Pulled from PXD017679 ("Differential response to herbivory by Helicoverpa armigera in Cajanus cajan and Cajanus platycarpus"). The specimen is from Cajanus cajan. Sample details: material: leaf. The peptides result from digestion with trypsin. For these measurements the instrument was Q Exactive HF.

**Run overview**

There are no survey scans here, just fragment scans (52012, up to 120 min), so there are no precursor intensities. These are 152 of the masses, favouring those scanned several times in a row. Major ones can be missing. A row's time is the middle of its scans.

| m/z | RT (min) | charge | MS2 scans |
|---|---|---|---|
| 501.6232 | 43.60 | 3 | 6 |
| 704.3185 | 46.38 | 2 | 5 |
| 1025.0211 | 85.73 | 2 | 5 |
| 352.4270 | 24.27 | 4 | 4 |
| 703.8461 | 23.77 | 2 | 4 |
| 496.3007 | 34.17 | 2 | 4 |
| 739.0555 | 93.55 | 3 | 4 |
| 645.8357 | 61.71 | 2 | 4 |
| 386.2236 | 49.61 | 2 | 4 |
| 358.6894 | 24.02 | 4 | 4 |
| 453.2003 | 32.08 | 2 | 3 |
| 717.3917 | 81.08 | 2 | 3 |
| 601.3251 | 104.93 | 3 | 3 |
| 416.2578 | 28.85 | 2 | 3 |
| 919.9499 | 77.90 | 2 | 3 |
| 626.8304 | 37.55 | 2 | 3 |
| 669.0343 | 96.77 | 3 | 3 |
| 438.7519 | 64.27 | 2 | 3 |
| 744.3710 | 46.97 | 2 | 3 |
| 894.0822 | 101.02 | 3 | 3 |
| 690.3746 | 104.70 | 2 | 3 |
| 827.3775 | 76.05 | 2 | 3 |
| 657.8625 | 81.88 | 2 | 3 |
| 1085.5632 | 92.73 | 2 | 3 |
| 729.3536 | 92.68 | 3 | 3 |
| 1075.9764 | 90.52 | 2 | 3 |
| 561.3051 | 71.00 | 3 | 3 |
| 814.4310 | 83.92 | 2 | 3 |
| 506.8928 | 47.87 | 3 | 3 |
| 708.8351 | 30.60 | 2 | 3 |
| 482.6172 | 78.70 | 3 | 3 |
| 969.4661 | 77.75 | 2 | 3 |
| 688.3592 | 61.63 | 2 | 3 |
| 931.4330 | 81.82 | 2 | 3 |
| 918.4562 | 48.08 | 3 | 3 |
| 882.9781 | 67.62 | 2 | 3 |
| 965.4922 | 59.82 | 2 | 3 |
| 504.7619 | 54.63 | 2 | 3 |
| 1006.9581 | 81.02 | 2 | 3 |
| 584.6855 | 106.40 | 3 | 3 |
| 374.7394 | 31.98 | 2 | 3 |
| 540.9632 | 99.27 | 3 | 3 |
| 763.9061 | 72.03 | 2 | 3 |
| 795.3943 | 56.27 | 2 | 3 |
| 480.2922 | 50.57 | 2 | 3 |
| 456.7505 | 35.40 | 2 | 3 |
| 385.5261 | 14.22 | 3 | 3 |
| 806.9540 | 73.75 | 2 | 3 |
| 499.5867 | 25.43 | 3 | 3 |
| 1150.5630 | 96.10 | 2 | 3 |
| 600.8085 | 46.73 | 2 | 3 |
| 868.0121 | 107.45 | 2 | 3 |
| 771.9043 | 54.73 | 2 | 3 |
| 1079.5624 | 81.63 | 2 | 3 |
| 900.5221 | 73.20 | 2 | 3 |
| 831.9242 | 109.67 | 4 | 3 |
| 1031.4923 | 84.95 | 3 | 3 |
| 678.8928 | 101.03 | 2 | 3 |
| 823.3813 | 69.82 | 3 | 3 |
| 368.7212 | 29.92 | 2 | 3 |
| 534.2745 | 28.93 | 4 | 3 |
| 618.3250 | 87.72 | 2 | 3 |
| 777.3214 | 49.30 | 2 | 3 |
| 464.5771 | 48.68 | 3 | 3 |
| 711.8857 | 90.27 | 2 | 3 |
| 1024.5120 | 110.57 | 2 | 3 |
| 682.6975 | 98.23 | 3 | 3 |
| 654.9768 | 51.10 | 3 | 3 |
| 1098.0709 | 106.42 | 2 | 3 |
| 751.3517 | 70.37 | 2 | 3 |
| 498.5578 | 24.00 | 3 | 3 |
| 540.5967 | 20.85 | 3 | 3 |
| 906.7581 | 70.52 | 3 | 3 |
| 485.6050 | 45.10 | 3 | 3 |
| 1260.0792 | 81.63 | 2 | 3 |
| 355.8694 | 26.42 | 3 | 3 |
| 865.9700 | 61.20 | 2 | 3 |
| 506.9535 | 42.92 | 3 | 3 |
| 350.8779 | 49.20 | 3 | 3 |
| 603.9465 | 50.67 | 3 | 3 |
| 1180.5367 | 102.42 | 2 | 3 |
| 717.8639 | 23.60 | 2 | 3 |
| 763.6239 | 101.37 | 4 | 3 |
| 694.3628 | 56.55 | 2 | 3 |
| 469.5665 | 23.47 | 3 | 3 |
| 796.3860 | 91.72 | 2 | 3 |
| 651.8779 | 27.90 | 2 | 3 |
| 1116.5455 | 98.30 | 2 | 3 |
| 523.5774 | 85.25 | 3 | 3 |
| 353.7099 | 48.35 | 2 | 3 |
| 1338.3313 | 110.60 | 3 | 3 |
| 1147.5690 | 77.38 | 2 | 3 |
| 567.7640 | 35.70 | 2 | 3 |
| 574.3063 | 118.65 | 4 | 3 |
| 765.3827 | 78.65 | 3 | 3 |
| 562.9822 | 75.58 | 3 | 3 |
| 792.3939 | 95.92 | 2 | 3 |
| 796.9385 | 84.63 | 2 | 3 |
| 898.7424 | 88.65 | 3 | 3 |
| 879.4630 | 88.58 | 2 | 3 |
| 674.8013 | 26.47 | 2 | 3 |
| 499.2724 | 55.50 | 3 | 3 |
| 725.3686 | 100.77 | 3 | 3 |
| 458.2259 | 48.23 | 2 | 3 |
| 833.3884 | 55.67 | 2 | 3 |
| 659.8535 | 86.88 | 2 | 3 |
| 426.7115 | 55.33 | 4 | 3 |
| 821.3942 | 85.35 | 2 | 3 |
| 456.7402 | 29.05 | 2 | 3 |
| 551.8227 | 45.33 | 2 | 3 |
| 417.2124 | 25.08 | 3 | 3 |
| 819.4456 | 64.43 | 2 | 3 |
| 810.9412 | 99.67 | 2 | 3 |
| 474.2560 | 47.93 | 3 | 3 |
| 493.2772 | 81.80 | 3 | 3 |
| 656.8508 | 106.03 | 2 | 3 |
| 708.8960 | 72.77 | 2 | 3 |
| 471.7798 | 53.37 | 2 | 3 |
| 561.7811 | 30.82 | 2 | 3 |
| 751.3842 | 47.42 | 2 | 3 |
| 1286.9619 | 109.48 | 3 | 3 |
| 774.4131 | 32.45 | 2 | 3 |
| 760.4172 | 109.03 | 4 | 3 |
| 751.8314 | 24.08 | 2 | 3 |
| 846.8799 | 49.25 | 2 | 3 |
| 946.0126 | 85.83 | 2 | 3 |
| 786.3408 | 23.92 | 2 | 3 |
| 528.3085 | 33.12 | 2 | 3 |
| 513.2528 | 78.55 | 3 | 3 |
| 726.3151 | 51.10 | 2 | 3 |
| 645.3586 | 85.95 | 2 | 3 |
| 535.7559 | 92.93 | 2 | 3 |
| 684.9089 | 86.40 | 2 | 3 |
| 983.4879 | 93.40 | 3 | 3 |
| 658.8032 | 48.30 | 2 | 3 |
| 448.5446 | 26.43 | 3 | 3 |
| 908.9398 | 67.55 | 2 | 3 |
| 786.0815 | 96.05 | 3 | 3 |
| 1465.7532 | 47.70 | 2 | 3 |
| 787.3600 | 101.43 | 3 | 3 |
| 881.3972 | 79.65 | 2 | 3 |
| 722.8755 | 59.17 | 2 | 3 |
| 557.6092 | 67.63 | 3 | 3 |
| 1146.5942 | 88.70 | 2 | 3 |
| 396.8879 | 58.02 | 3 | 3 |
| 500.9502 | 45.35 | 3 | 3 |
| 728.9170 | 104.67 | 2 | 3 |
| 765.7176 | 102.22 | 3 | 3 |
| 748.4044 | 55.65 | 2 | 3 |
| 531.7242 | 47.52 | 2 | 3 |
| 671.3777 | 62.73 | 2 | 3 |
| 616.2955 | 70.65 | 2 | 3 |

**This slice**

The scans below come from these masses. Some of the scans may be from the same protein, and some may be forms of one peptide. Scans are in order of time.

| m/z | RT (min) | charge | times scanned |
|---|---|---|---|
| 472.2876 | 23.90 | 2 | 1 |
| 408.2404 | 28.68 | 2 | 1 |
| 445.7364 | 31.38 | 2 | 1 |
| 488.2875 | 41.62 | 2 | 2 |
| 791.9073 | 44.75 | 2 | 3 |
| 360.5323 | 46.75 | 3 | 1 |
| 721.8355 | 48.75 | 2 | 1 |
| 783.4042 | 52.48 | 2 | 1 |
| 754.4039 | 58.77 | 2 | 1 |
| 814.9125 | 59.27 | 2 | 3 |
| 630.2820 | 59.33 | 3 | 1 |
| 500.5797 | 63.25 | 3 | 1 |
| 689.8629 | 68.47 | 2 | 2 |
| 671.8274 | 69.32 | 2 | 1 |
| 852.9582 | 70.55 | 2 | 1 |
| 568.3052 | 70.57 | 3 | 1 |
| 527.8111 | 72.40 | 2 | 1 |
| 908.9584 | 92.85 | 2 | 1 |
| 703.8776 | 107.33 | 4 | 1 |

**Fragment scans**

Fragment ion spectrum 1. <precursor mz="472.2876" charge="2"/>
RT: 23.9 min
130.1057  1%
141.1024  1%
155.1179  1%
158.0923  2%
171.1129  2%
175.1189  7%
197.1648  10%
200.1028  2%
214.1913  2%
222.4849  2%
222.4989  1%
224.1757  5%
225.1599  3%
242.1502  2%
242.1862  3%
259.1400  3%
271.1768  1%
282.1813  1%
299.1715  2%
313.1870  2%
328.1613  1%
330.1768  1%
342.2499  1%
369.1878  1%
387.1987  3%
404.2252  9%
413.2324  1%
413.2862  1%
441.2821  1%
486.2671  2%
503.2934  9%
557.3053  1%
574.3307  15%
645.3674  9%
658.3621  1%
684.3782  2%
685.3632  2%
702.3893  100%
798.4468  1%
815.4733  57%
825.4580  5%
Fragment matches: y1-NH3 = 158.09, int(LG) = 171.11, y1 = 175.12, int(GAA) = 200.10, a2 = 214.19, b2-H2O = 224.18, b2-NH3 = 225.16, int(LGA) = 242.15, b2 = 242.19, y2-NH3 = 259.14, b3-NH3 = 282.18, int(GAAV) = 299.17, int(LGAA) = 313.19, y3-NH3 = 330.18, y4-NH3 = 387.20, y4 = 404.23, a5 = 413.29, b5 = 441.28, y5-NH3 = 486.27, y5 = 503.29, y6-NH3 = 557.31, y6 = 574.33, y7 = 645.37, y8-H2O = 684.38, y8-NH3 = 685.36, y8 = 702.39, y9-NH3 = 798.45, y9 = 815.47
Peptide matches:
- KLGAAVGATR, probability 0.99

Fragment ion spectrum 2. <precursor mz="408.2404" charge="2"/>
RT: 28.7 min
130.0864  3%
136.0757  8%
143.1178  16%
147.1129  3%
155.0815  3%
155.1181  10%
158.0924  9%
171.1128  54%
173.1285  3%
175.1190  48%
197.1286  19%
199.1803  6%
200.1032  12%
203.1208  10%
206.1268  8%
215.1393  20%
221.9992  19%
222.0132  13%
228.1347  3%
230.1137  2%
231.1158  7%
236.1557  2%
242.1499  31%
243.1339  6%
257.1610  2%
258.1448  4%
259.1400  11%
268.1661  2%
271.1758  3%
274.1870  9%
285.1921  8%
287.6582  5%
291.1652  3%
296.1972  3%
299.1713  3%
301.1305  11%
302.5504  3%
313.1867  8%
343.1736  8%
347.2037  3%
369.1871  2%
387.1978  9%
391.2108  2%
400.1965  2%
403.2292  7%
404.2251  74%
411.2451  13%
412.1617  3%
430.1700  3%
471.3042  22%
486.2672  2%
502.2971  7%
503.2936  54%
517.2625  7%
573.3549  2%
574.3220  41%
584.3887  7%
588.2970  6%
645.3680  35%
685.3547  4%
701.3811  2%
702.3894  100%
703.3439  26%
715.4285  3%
Against scan 1, this peptide measures about 128.09 Da lighter. Recurring here: that scan's y1, y4, y5, y7 and y8. Moved by the same mass: that scan's b5 to 313.19 (b4 here).
Fragment matches: a2 = 143.12, y1-NH3 = 158.09, b2 = 171.11, y1 = 175.12, int(GAA) = 200.10, int(AVG) = 228.13, int(GAT) = 230.11, b3 = 242.15, y2-NH3 = 259.14, a4 = 285.19, int(GAAV) = 299.17, b4 = 313.19, y3 = 347.20, y4-NH3 = 387.20, y4 = 404.23, y5-NH3 = 486.27, y5 = 503.29, y7 = 645.37, y8 = 702.39
Peptide matches:
- LGAAVGATR, probability 0.99

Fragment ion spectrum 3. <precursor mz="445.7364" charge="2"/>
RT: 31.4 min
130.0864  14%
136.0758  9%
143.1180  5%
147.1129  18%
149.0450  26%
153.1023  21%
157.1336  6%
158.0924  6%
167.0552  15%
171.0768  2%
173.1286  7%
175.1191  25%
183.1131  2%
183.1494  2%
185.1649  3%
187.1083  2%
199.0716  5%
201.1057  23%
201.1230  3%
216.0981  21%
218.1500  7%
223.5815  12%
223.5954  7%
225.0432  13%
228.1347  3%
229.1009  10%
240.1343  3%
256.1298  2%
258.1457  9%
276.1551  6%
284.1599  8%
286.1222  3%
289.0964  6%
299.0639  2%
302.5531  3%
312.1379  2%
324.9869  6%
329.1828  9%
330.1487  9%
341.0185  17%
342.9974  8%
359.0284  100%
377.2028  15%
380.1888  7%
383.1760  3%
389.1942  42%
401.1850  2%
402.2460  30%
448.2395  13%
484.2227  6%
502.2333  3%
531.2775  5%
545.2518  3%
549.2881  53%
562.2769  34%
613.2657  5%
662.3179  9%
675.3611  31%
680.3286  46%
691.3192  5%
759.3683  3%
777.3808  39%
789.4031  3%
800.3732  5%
Fragment matches: none
Peptide matches: unassigned

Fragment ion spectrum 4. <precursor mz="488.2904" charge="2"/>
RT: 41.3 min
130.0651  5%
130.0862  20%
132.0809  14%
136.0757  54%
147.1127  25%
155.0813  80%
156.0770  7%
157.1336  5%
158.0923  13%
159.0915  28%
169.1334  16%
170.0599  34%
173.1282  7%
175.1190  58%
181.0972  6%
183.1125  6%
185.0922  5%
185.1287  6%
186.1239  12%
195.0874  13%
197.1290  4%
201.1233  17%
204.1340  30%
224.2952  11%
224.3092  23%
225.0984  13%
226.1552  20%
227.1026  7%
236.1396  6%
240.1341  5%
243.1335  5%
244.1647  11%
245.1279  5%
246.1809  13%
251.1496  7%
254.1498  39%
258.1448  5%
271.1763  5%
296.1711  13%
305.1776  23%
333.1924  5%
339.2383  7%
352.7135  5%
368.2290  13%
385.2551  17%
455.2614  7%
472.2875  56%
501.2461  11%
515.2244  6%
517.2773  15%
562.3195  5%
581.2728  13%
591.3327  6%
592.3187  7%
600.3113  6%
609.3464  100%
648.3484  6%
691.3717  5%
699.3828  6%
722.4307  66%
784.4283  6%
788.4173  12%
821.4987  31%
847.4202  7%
Fragment matches: b2 = 155.08, y1-NH3 = 158.09, int(PV-CO) = 169.13, y1 = 175.12, int(SP) = 185.09, int(PV) = 197.13, int(HS) = 225.10, a3 = 226.16, b3-H2O = 236.14, int(IH) = 251.15, b3 = 254.15, y2-NH3 = 271.18, y5²⁺ = 305.18, y6-H2O²⁺ = 352.71, y3-NH3 = 368.23, y3 = 385.26, y4-NH3 = 455.26, y4 = 472.29, y5-NH3 = 592.32, y5 = 609.35, y6 = 722.43, y7 = 821.50
Peptide matches:
- GPVIHSPIR, probability 0.99

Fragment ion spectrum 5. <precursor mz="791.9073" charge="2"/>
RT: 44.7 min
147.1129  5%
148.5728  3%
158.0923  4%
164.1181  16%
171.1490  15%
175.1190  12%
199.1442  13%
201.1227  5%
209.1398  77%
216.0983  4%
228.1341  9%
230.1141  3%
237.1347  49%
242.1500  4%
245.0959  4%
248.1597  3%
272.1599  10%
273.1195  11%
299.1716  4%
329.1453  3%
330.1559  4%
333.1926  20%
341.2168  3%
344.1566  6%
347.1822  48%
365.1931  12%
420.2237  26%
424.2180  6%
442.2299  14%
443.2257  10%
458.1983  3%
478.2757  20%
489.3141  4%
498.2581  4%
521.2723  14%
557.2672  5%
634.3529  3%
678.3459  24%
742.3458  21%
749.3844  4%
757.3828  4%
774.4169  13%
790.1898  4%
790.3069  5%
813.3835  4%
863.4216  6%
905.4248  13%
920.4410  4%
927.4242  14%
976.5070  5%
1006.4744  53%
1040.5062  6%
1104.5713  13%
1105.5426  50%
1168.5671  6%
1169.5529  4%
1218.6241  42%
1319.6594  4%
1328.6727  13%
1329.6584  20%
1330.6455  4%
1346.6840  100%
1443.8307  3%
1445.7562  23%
Fragment matches: y1 = 147.11, a2 = 171.15, b2 = 199.14, y2 = 248.16, y4 = 498.26, y6-CH4SO = 678.35, y6 = 742.35, y7-CH4SO = 749.38, y7 = 813.38, y8-CH4SO = 863.42, y8 = 927.42, y9-CH4SO = 976.51, y9 = 1040.51, y11-CH4SO = 1104.57, y11 = 1168.57, y13-CH4SO = 1319.66
Peptide matches:
- VVSQGAINAPM(ox)YSTK picked at isotope +1, probability 0.80

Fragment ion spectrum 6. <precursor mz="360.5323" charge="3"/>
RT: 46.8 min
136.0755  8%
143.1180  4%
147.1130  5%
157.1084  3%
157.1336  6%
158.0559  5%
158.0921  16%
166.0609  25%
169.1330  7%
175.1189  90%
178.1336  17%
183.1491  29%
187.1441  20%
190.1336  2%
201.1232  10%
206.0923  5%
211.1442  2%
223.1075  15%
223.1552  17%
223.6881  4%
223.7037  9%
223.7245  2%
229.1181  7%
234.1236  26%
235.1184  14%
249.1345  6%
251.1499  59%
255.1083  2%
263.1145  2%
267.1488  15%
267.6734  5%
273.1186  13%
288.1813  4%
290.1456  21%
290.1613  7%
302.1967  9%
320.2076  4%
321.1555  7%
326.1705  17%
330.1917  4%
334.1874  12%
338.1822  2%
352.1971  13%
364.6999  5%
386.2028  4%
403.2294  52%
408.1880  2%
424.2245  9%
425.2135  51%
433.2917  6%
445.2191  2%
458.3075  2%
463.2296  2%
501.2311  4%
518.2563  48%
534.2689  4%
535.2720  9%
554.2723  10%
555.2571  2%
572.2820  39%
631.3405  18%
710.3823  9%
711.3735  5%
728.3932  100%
Fragment matches: y1-H2O = 157.11, y1-NH3 = 158.09, y1 = 175.12, int(PI-CO) = 183.15, a2 = 187.14, int(ID-CO) = 201.12, int(PI) = 211.14, int(LH-CO) = 223.16, int(ID) = 229.12, int(HP) = 235.12, int(LH) = 251.15, y2-NH3 = 273.12, y2 = 290.15, int(PID) = 326.17, b3-H2O = 334.19, b3 = 352.20, y6²⁺ = 364.70, y3-NH3 = 386.20, y3 = 403.23, y7-H2O²⁺ = 424.22, int(HPID) = 463.23, y4-NH3 = 501.23, y4 = 518.26, y5 = 631.34, y6-H2O = 710.38, y6-NH3 = 711.37, y6 = 728.39
Peptide matches:
- TLHPIDLDR, probability 0.99

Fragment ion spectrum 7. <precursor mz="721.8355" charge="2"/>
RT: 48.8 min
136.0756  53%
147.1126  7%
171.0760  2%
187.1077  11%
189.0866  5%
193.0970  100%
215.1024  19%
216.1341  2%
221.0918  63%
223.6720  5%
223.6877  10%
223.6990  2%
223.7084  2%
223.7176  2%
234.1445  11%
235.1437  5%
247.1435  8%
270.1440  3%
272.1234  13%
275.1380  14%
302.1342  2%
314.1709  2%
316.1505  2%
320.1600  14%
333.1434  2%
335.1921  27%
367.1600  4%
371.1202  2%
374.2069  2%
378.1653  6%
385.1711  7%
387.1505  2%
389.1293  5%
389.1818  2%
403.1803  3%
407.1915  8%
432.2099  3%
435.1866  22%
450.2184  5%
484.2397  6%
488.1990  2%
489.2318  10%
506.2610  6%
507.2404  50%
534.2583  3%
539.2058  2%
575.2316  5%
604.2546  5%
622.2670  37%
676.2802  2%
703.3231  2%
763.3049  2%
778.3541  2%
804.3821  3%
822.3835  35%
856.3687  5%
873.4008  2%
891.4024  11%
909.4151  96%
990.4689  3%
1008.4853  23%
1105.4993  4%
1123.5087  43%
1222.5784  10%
Fragment matches: immonium Y = 136.08, y1 = 147.11, int(ST-H2O) = 171.08, int(VS) = 187.11, int(ST) = 189.09, a2 = 193.10, int(VD) = 215.10, y2-H2O = 216.13, b2 = 221.09, y2 = 234.14, int(VDG) = 272.12, int(DVS) = 302.13, int(VDV) = 314.17, int(TVD) = 316.15, b3 = 320.16, y3 = 335.19, int(YVD) = 378.17, int(VDGD) = 387.15, int(DGDT) = 389.13, y8-NH3²⁺ = 403.18, a4 = 407.19, y4-H2O = 432.21, b4 = 435.19, y4 = 450.22, y5-H2O = 489.23, a5 = 506.26, y5 = 507.24, b5 = 534.26, y6-H2O = 604.25, y6 = 622.27, y7-H2O = 703.32, y8 = 822.38, y9-H2O = 891.40, y9 = 909.42, y10-H2O = 990.47, y10 = 1008.49, y11-H2O = 1105.50, y11 = 1123.51, y12 = 1222.58
Peptide matches:
- GYVDVSTVDGDTSK, probability 0.99

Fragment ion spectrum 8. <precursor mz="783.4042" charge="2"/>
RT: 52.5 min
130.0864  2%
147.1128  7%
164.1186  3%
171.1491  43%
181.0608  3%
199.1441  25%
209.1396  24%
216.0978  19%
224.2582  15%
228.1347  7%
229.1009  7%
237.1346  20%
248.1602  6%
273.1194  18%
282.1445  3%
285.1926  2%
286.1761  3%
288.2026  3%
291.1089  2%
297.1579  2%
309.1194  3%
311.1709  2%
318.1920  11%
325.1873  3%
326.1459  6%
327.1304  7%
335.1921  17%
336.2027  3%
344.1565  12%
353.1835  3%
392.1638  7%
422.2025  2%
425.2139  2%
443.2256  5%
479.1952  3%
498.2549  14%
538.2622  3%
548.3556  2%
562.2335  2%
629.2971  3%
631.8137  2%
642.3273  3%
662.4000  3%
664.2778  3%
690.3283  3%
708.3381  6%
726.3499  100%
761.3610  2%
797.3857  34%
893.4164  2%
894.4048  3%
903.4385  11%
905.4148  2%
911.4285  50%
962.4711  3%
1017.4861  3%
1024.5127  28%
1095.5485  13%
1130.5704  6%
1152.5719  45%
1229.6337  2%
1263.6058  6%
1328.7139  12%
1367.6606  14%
Fragment matches: y1-NH3 = 130.09, y1 = 147.11, a2 = 171.15, b2 = 199.14, int(SQ) = 216.10, int(IN) = 228.13, int(PM) = 229.10, y2 = 248.16, int(SQG) = 273.12, b3 = 286.18, y3 = 335.19, int(SQGA) = 344.16, int(PMY) = 392.16, int(PMYS) = 479.20, y4 = 498.25, y5 = 629.30, y12-H2O²⁺ = 631.81, y6-H2O = 708.34, y6 = 726.35, y7 = 797.39, y8-H2O = 893.42, y8-NH3 = 894.40, y8 = 911.43, y9 = 1024.51, y10 = 1095.55, y11 = 1152.57, y12-NH3 = 1263.61, y13 = 1367.66
Peptide matches:
- VVSQGAINAPMYSTK, probability 0.99

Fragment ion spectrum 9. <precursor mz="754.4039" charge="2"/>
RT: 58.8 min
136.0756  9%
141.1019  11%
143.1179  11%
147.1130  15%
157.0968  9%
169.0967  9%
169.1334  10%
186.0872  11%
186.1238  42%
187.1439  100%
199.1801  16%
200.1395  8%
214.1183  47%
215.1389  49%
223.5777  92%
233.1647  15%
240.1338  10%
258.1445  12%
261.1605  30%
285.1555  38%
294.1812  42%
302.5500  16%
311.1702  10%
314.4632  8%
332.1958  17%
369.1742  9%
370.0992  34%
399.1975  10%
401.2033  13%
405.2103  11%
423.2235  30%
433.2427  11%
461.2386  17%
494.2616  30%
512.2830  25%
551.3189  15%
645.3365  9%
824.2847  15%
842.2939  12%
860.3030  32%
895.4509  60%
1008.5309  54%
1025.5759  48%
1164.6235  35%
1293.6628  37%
Fragment matches: y1 = 147.11, a2 = 187.14, b2 = 215.14, y2-H2O = 258.14, b4 = 401.20, y3-H2O = 405.21, y3 = 423.22, y4 = 551.32, y7 = 895.45, y8 = 1008.53, y10 = 1164.62, y11 = 1293.66
Peptide matches:
- TLEGVISQEKFEK, probability 0.99

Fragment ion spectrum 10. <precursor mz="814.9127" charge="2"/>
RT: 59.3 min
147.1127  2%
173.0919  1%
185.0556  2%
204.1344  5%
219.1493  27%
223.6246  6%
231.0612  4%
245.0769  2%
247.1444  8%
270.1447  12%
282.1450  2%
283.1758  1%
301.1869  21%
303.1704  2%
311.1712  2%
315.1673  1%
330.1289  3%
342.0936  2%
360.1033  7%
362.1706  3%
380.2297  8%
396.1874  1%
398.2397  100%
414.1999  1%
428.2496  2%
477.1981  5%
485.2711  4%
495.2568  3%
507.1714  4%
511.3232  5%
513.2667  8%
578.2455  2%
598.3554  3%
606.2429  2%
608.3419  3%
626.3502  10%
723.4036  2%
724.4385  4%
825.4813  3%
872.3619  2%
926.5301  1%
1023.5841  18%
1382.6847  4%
Fragment matches: none
Peptide matches: unidentified

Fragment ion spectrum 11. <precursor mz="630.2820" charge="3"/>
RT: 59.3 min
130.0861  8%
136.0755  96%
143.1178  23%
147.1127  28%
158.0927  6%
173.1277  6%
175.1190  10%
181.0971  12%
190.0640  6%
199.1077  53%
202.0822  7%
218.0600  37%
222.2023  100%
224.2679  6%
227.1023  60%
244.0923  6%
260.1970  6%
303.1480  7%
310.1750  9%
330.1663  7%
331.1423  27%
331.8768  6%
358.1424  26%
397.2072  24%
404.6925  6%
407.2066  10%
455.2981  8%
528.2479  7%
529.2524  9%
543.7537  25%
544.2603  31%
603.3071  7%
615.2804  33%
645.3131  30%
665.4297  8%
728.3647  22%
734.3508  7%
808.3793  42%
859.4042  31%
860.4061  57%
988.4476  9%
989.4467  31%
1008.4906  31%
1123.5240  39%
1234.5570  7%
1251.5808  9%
Fragment matches: immonium Y = 136.08, y1-NH3 = 158.09, y1 = 175.12, a2 = 190.06, b2 = 218.06, a3 = 303.15, b3 = 331.14, y6²⁺ = 404.69, y3 = 407.21, y4 = 544.26, y5 = 645.31, y6 = 808.38, y8 = 1008.49, y9 = 1123.52, y10-NH3 = 1234.56, y10 = 1251.58
Peptide matches:
- C(cam)GISGYQDSLYTHTMR, probability 0.99
Another precursor seems to contribute: GDPEMISMSYK, 2+, precursor 629.28. Ions: y1 = 147.11, y2 = 310.18, y3 = 397.21, y4 = 528.25, y5 = 615.28, y6 = 728.36, y7 = 859.40, y8 = 988.45

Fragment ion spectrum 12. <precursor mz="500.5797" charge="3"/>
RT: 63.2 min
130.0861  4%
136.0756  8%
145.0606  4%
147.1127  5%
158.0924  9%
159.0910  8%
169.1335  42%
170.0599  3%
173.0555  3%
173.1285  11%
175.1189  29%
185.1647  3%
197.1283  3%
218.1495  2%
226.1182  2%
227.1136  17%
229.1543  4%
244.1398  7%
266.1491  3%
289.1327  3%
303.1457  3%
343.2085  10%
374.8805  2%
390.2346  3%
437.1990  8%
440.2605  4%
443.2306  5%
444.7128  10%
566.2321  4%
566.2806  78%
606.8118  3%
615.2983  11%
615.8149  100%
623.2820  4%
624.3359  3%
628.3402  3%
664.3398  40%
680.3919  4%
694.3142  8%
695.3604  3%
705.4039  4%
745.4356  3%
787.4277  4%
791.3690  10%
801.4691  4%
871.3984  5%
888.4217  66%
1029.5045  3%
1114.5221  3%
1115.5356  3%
Fragment matches: a2 = 145.06, y1-NH3 = 158.09, immonium W = 159.09, int(PV-CO) = 169.13, b2 = 173.06, y1 = 175.12, int(PV) = 197.13, int(SR) = 244.14, int(PPA) = 266.15, y2-NH3 = 289.13, int(VSR) = 343.21, y3 = 437.20, int(PVSR) = 440.26, y11³⁺ = 443.23, y7²⁺ = 444.71, y9²⁺ = 566.28, y10-H2O²⁺ = 606.81, y10²⁺ = 615.81, y4 = 623.28, y11²⁺ = 664.34, y5 = 694.31, y6 = 791.37, y7-NH3 = 871.40, y7 = 888.42, y9-NH3 = 1114.52
Peptide matches:
- GDPVSRPPAWMMR, probability 0.99

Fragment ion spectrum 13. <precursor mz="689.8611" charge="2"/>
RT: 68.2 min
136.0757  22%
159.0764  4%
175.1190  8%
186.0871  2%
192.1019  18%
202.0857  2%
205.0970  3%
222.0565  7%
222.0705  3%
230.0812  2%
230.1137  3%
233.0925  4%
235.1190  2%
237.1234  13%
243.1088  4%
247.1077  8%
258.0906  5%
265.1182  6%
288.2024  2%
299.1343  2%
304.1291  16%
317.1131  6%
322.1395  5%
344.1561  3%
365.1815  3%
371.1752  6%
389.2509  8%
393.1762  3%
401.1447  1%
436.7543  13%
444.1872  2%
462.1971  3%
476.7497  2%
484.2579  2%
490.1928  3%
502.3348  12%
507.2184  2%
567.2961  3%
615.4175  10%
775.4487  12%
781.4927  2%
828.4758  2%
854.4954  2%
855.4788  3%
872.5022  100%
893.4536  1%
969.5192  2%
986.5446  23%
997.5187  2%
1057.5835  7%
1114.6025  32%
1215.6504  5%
Fragment matches: immonium Y = 136.08, int(TG) = 159.08, y1 = 175.12, int(AN) = 186.09, int(TGA) = 230.11, a2 = 237.12, int(GAN) = 243.11, b2-H2O = 247.11, int(PC(cam)) = 258.09, b2 = 265.12, y2 = 288.20, b3-H2O = 304.13, b3 = 322.14, int(TGAN) = 344.16, a4 = 365.18, int(PC(cam)I) = 371.18, y3 = 389.25, b4 = 393.18, y7²⁺ = 436.75, int(PC(cam)IL) = 484.26, b5-NH3 = 490.19, y4 = 502.33, b5 = 507.22, y5 = 615.42, y6 = 775.45, y7-H2O = 854.50, y7-NH3 = 855.48, y7 = 872.50, y8-NH3 = 969.52, y8 = 986.54, y9 = 1057.58, y10 = 1114.60, y11 = 1215.65
Peptide matches:
- YTGANPC(cam)ILTIR, probability 0.99

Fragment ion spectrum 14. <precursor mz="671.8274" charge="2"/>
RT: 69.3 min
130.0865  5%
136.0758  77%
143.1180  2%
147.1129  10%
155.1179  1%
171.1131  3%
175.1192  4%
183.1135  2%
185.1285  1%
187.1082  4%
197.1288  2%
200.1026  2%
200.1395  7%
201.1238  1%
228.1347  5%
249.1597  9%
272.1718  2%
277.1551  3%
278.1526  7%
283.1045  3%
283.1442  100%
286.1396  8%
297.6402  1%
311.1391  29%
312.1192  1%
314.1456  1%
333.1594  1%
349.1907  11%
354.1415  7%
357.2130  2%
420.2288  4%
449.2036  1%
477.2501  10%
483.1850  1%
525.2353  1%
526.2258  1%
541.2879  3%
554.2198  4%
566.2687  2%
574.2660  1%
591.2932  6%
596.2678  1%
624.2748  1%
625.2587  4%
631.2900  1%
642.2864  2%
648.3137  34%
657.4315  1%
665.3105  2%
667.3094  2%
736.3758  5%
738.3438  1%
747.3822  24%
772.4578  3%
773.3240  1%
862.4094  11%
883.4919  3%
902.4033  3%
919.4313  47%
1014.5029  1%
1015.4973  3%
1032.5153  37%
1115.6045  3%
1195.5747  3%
Fragment matches: y1-NH3 = 130.09, immonium Y = 136.08, int(LG-CO) = 143.12, y1 = 147.11, int(LG) = 171.11, int(GAA) = 200.10, int(YL-CO) = 249.16, int(YL) = 277.16, y2 = 278.15, a2 = 283.14, int(LGD) = 286.14, b2 = 311.14, int(NGAA) = 314.15, y3 = 349.19, y4 = 420.23, int(YLGD) = 449.20, y5 = 477.25, y6-NH3 = 574.27, y6 = 591.29, b5 = 596.27, y7-NH3 = 631.29, y7 = 648.31, y8 = 747.38, y9 = 862.41, y10-NH3 = 902.40, y10 = 919.43, y11-H2O = 1014.50, y11-NH3 = 1015.50, y11 = 1032.52, y12 = 1195.57
Peptide matches:
- FYLGDVGNGAAMK, probability 0.99

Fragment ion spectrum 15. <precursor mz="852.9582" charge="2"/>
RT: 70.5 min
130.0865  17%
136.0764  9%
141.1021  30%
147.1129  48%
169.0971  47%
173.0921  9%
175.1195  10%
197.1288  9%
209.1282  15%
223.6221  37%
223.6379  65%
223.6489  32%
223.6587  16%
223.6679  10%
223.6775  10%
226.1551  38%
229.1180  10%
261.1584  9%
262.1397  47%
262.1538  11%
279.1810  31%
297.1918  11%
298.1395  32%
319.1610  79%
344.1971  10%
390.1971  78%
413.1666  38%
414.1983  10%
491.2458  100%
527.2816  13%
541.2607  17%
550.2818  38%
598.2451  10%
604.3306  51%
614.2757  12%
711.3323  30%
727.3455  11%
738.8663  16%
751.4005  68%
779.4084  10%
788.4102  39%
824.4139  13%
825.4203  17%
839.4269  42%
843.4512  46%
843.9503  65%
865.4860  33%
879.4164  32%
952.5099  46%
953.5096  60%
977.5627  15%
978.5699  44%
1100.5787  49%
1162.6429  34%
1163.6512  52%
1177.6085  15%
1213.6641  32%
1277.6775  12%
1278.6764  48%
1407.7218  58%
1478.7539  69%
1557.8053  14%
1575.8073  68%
Fragment matches: y1-NH3 = 130.09, int(PA-CO) = 141.10, y1 = 147.11, int(PA) = 169.10, int(TA) = 173.09, b2-NH3 = 209.13, b2 = 226.16, int(IF) = 261.16, y2 = 262.14, b3-H2O = 279.18, b3 = 297.19, int(PAE) = 298.14, y3 = 319.16, y4 = 390.20, int(PAED) = 413.17, int(DGQL) = 414.20, y5 = 491.25, b5 = 541.26, int(PAEDGQ) = 598.25, y6 = 604.33, y7 = 751.40, b8 = 839.43, b9 = 952.51, b9+i = 953.51, y9 = 977.56, y9+i = 978.57, y11 = 1162.64, y11+i = 1163.65, y12 = 1277.68, y12+i = 1278.68
Peptide matches:
- KPAEDGQLIFLTAGDK picked at isotope +2, probability 0.99

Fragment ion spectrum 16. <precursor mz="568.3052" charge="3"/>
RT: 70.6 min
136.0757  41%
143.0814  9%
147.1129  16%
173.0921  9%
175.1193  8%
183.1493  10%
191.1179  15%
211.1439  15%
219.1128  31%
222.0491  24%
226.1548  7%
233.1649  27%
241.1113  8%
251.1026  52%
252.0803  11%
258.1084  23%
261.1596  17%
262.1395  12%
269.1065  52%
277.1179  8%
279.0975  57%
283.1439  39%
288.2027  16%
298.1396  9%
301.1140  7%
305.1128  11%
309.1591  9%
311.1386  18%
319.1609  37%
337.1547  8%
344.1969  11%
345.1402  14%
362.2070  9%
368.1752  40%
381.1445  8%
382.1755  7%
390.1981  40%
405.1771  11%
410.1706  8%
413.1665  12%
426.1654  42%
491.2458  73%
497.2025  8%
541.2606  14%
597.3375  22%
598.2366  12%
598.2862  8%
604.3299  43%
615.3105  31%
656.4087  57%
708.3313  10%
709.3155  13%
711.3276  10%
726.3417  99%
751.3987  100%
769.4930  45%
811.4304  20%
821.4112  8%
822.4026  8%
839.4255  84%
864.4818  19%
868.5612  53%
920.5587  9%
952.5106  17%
Fragment matches: y1 = 147.11, b2 = 226.15, y2 = 262.14, int(PAE) = 298.14, int(DGQ) = 301.11, y3 = 319.16, int(FLT-H2O) = 344.20, int(TAGD) = 345.14, int(FLT) = 362.21, y4 = 390.20, int(PAED) = 413.17, y5 = 491.25, b5 = 541.26, b6 = 598.29, y6 = 604.33, b7-H2O = 708.33, b7-NH3 = 709.32, b7 = 726.34, y7 = 751.40, a8 = 811.43, b8-H2O = 821.41, b8-NH3 = 822.40, b8 = 839.43, y8 = 864.48, b9 = 952.51
Peptide matches:
- KPAEDGQLIFLTAGDK, probability 0.99

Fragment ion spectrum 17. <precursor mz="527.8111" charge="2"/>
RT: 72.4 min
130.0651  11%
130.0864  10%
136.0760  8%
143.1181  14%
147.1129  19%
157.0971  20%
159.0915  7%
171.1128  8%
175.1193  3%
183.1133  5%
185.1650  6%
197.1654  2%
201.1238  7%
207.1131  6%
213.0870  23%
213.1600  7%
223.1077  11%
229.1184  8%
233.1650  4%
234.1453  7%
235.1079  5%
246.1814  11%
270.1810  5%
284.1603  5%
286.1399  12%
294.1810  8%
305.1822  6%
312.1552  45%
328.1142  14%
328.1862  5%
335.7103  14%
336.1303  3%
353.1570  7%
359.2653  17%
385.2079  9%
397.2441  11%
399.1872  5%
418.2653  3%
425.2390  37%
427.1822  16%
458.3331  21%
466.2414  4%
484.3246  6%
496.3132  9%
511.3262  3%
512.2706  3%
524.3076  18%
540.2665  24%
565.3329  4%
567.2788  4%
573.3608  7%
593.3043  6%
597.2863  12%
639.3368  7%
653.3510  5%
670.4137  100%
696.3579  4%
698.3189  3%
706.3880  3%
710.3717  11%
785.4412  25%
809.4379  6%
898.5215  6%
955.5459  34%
Fragment matches: y1-NH3 = 130.09, int(GL-CO) = 143.12, y1 = 147.11, b2 = 157.10, int(GL) = 171.11, int(VL-CO) = 185.17, int(LD-CO) = 201.12, int(DP) = 213.09, int(VL) = 213.16, int(LD) = 229.12, y2 = 246.18, b3 = 270.18, int(GLD) = 286.14, int(PDV) = 312.16, int(DPD) = 328.11, int(DVL) = 328.19, y6²⁺ = 335.71, y3 = 359.27, b4 = 385.21, int(PDVL) = 425.24, int(DPDV) = 427.18, y4 = 458.33, int(PDVLV) = 524.31, y5 = 573.36, b6 = 597.29, y6 = 670.41, b7 = 696.36, y7 = 785.44, b8 = 809.44, y8 = 898.52, y9 = 955.55
Peptide matches:
- VGLDPDVLVK, probability 0.99
Another precursor seems to contribute: TNHIMWTMGTDFK, 3+, precursor 527.91. Ions: y2 = 294.18, b3 = 353.16, b4 = 466.24, y5 = 567.28, y6 = 698.32

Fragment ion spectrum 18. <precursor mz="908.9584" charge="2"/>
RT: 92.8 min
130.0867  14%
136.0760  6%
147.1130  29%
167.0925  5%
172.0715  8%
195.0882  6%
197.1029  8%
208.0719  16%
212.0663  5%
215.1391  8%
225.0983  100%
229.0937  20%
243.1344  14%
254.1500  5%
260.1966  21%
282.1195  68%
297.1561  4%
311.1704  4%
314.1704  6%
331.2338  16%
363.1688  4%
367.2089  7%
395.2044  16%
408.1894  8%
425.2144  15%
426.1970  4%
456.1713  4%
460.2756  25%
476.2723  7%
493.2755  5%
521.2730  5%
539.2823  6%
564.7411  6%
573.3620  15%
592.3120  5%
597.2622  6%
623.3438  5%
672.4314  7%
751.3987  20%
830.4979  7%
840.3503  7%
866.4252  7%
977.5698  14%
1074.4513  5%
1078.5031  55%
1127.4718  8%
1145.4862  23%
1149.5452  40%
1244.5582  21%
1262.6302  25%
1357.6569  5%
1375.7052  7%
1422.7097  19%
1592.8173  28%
Fragment matches: y1-NH3 = 130.09, y1 = 147.11, int(HG-CO) = 167.09, int(HG) = 195.09, a2 = 197.10, int(IE-CO) = 215.14, b2 = 225.10, int(IE) = 243.13, y2 = 260.20, b3 = 282.12, int(IEA) = 314.17, y3 = 331.23, a4 = 367.21, b4 = 395.20, y4 = 460.28, y5 = 573.36, b6 = 597.26, y6 = 672.43, y8 = 830.50, b8 = 840.35, y9 = 977.57, b10 = 1074.45, b11-H2O = 1127.47, b11 = 1145.49, b12 = 1244.56, y13 = 1422.71, y15 = 1592.82
Peptide matches:
- SHGLSDQDFSAVIEALK, probability 0.99

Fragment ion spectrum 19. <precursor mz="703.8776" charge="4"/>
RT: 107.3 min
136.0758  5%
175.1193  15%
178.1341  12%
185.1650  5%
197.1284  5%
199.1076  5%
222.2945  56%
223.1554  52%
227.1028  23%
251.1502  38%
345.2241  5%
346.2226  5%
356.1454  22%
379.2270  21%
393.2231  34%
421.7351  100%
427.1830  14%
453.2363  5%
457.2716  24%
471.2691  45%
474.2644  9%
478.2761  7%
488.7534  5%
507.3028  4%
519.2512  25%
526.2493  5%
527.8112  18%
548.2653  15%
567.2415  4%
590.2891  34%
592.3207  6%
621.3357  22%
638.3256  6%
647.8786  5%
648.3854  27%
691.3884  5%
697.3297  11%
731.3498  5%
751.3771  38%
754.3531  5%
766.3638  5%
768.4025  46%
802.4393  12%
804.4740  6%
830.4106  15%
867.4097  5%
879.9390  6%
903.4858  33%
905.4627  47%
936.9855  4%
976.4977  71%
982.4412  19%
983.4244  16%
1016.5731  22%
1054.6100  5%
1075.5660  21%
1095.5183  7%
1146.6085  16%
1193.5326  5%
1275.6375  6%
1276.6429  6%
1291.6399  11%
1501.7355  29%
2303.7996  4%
Fragment matches: y1 = 175.12, int(TP) = 199.11, a2 = 223.16, int(PE) = 227.10, b2 = 251.15, y3 = 345.22, b3-H2O = 346.22, int(PEE) = 356.15, b7²⁺ = 393.22, b8²⁺ = 421.74, int(PEEA) = 427.18, y7²⁺ = 453.24, b9²⁺ = 471.27, y4 = 474.26, b4 = 478.28, y8²⁺ = 488.75, int(PEEAV) = 526.25, b10²⁺ = 527.81, y5 = 621.34, y11²⁺ = 638.33, b6 = 648.39, y13²⁺ = 751.38, y6 = 768.40, y15²⁺ = 830.41, y16²⁺ = 879.94, y7 = 905.46, y8 = 976.50, b10 = 1054.61, y9 = 1075.57, y10 = 1146.61, y11 = 1275.64, y11+i = 1276.64, y13 = 1501.74
Peptide matches:
- HILNLGHGVLVGTPEEAVAHFFEVAR, probability 0.99
Another precursor seems to contribute: HLSDPFGNNLLTVIAGSAER, 3+, precursor 704.37. Ions: y5 = 519.25, y6 = 590.29, b6 = 697.33, b7 = 754.35, y8 = 802.44, y9 = 903.49, b9 = 982.44, y10 = 1016.57, b10 = 1095.52

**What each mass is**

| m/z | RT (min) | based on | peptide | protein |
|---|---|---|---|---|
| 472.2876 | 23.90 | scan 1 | KLGAAVGATR | Electron transfer flavoprotein subunit alpha (A0A151SKL5) |
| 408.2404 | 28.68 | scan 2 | LGAAVGATR | Electron transfer flavoprotein subunit alpha (A0A151SKL5) |
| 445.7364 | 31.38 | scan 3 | unassigned | - |
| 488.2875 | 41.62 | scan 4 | GPVIHSPIR | Uroporphyrinogen decarboxylase (A0A151S9C0) |
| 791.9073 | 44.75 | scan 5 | VVSQGAINAPM(ox)YSTK picked at isotope +1 (uncertain) | Oxidoreductase GLYR1 (A0A151SUE8), if the peptide is right |
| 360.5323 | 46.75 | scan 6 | TLHPIDLDR | Uroporphyrinogen decarboxylase (A0A151S9C0) |
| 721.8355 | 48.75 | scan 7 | GYVDVSTVDGDTSK | Oxidoreductase GLYR1 (A0A151SUE8) |
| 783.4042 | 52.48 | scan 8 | VVSQGAINAPMYSTK | Oxidoreductase GLYR1 (A0A151SUE8) |
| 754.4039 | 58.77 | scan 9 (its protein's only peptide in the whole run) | TLEGVISQEKFEK | CAAX prenyl protease (A0A151TB32) (rests on one peptide) |
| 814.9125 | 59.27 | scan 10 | unassigned | - |
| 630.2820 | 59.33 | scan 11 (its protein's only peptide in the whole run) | C(cam)GISGYQDSLYTHTMR | Pectinesterase/pectinesterase inhibitor PPE8B (A0A151SSL2) (rests on one peptide) |
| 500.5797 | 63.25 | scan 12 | GDPVSRPPAWMMR | Uroporphyrinogen decarboxylase (A0A151S9C0) |
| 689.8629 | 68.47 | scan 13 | YTGANPC(cam)ILTIR | Electron transfer flavoprotein subunit alpha (A0A151SKL5) |
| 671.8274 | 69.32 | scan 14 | FYLGDVGNGAAMK | Oxidoreductase GLYR1 (A0A151SUE8) |
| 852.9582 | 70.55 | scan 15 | KPAEDGQLIFLTAGDK picked at isotope +2 | Oxidoreductase GLYR1 (A0A151SUE8) |
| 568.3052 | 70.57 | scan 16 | KPAEDGQLIFLTAGDK | Oxidoreductase GLYR1 (A0A151SUE8) |
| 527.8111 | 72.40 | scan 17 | VGLDPDVLVK | Oxidoreductase GLYR1 (A0A151SUE8) |
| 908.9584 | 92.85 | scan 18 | SHGLSDQDFSAVIEALK | Oxidoreductase GLYR1 (A0A151SUE8) |
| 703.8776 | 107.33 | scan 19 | HILNLGHGVLVGTPEEAVAHFFEVAR | Uroporphyrinogen decarboxylase (A0A151S9C0) |

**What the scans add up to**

- Scans 1, 2 and 13: 3 peptides of Electron transfer flavoprotein subunit alpha (KK1_001524, A0A151SKL5). These scans cover residues 198-209 and 287-296 of its 381 residues.
- Scans 4, 6, 12 and 19: 4 peptides of Uroporphyrinogen decarboxylase (KK1_026788, A0A151S9C0). These scans cover residues 52-64, 133-141, 148-156 and 354-379 of its 399 residues.
- Scans 7, 8, 14, 15, 16, 17 and 18: 6 peptides of Oxidoreductase GLYR1 (KK1_013795, A0A151SUE8). These scans cover residues 79-92, 115-130, 148-160, 184-208 and 259-275 of its 284 residues. Scan 5 may belong here too.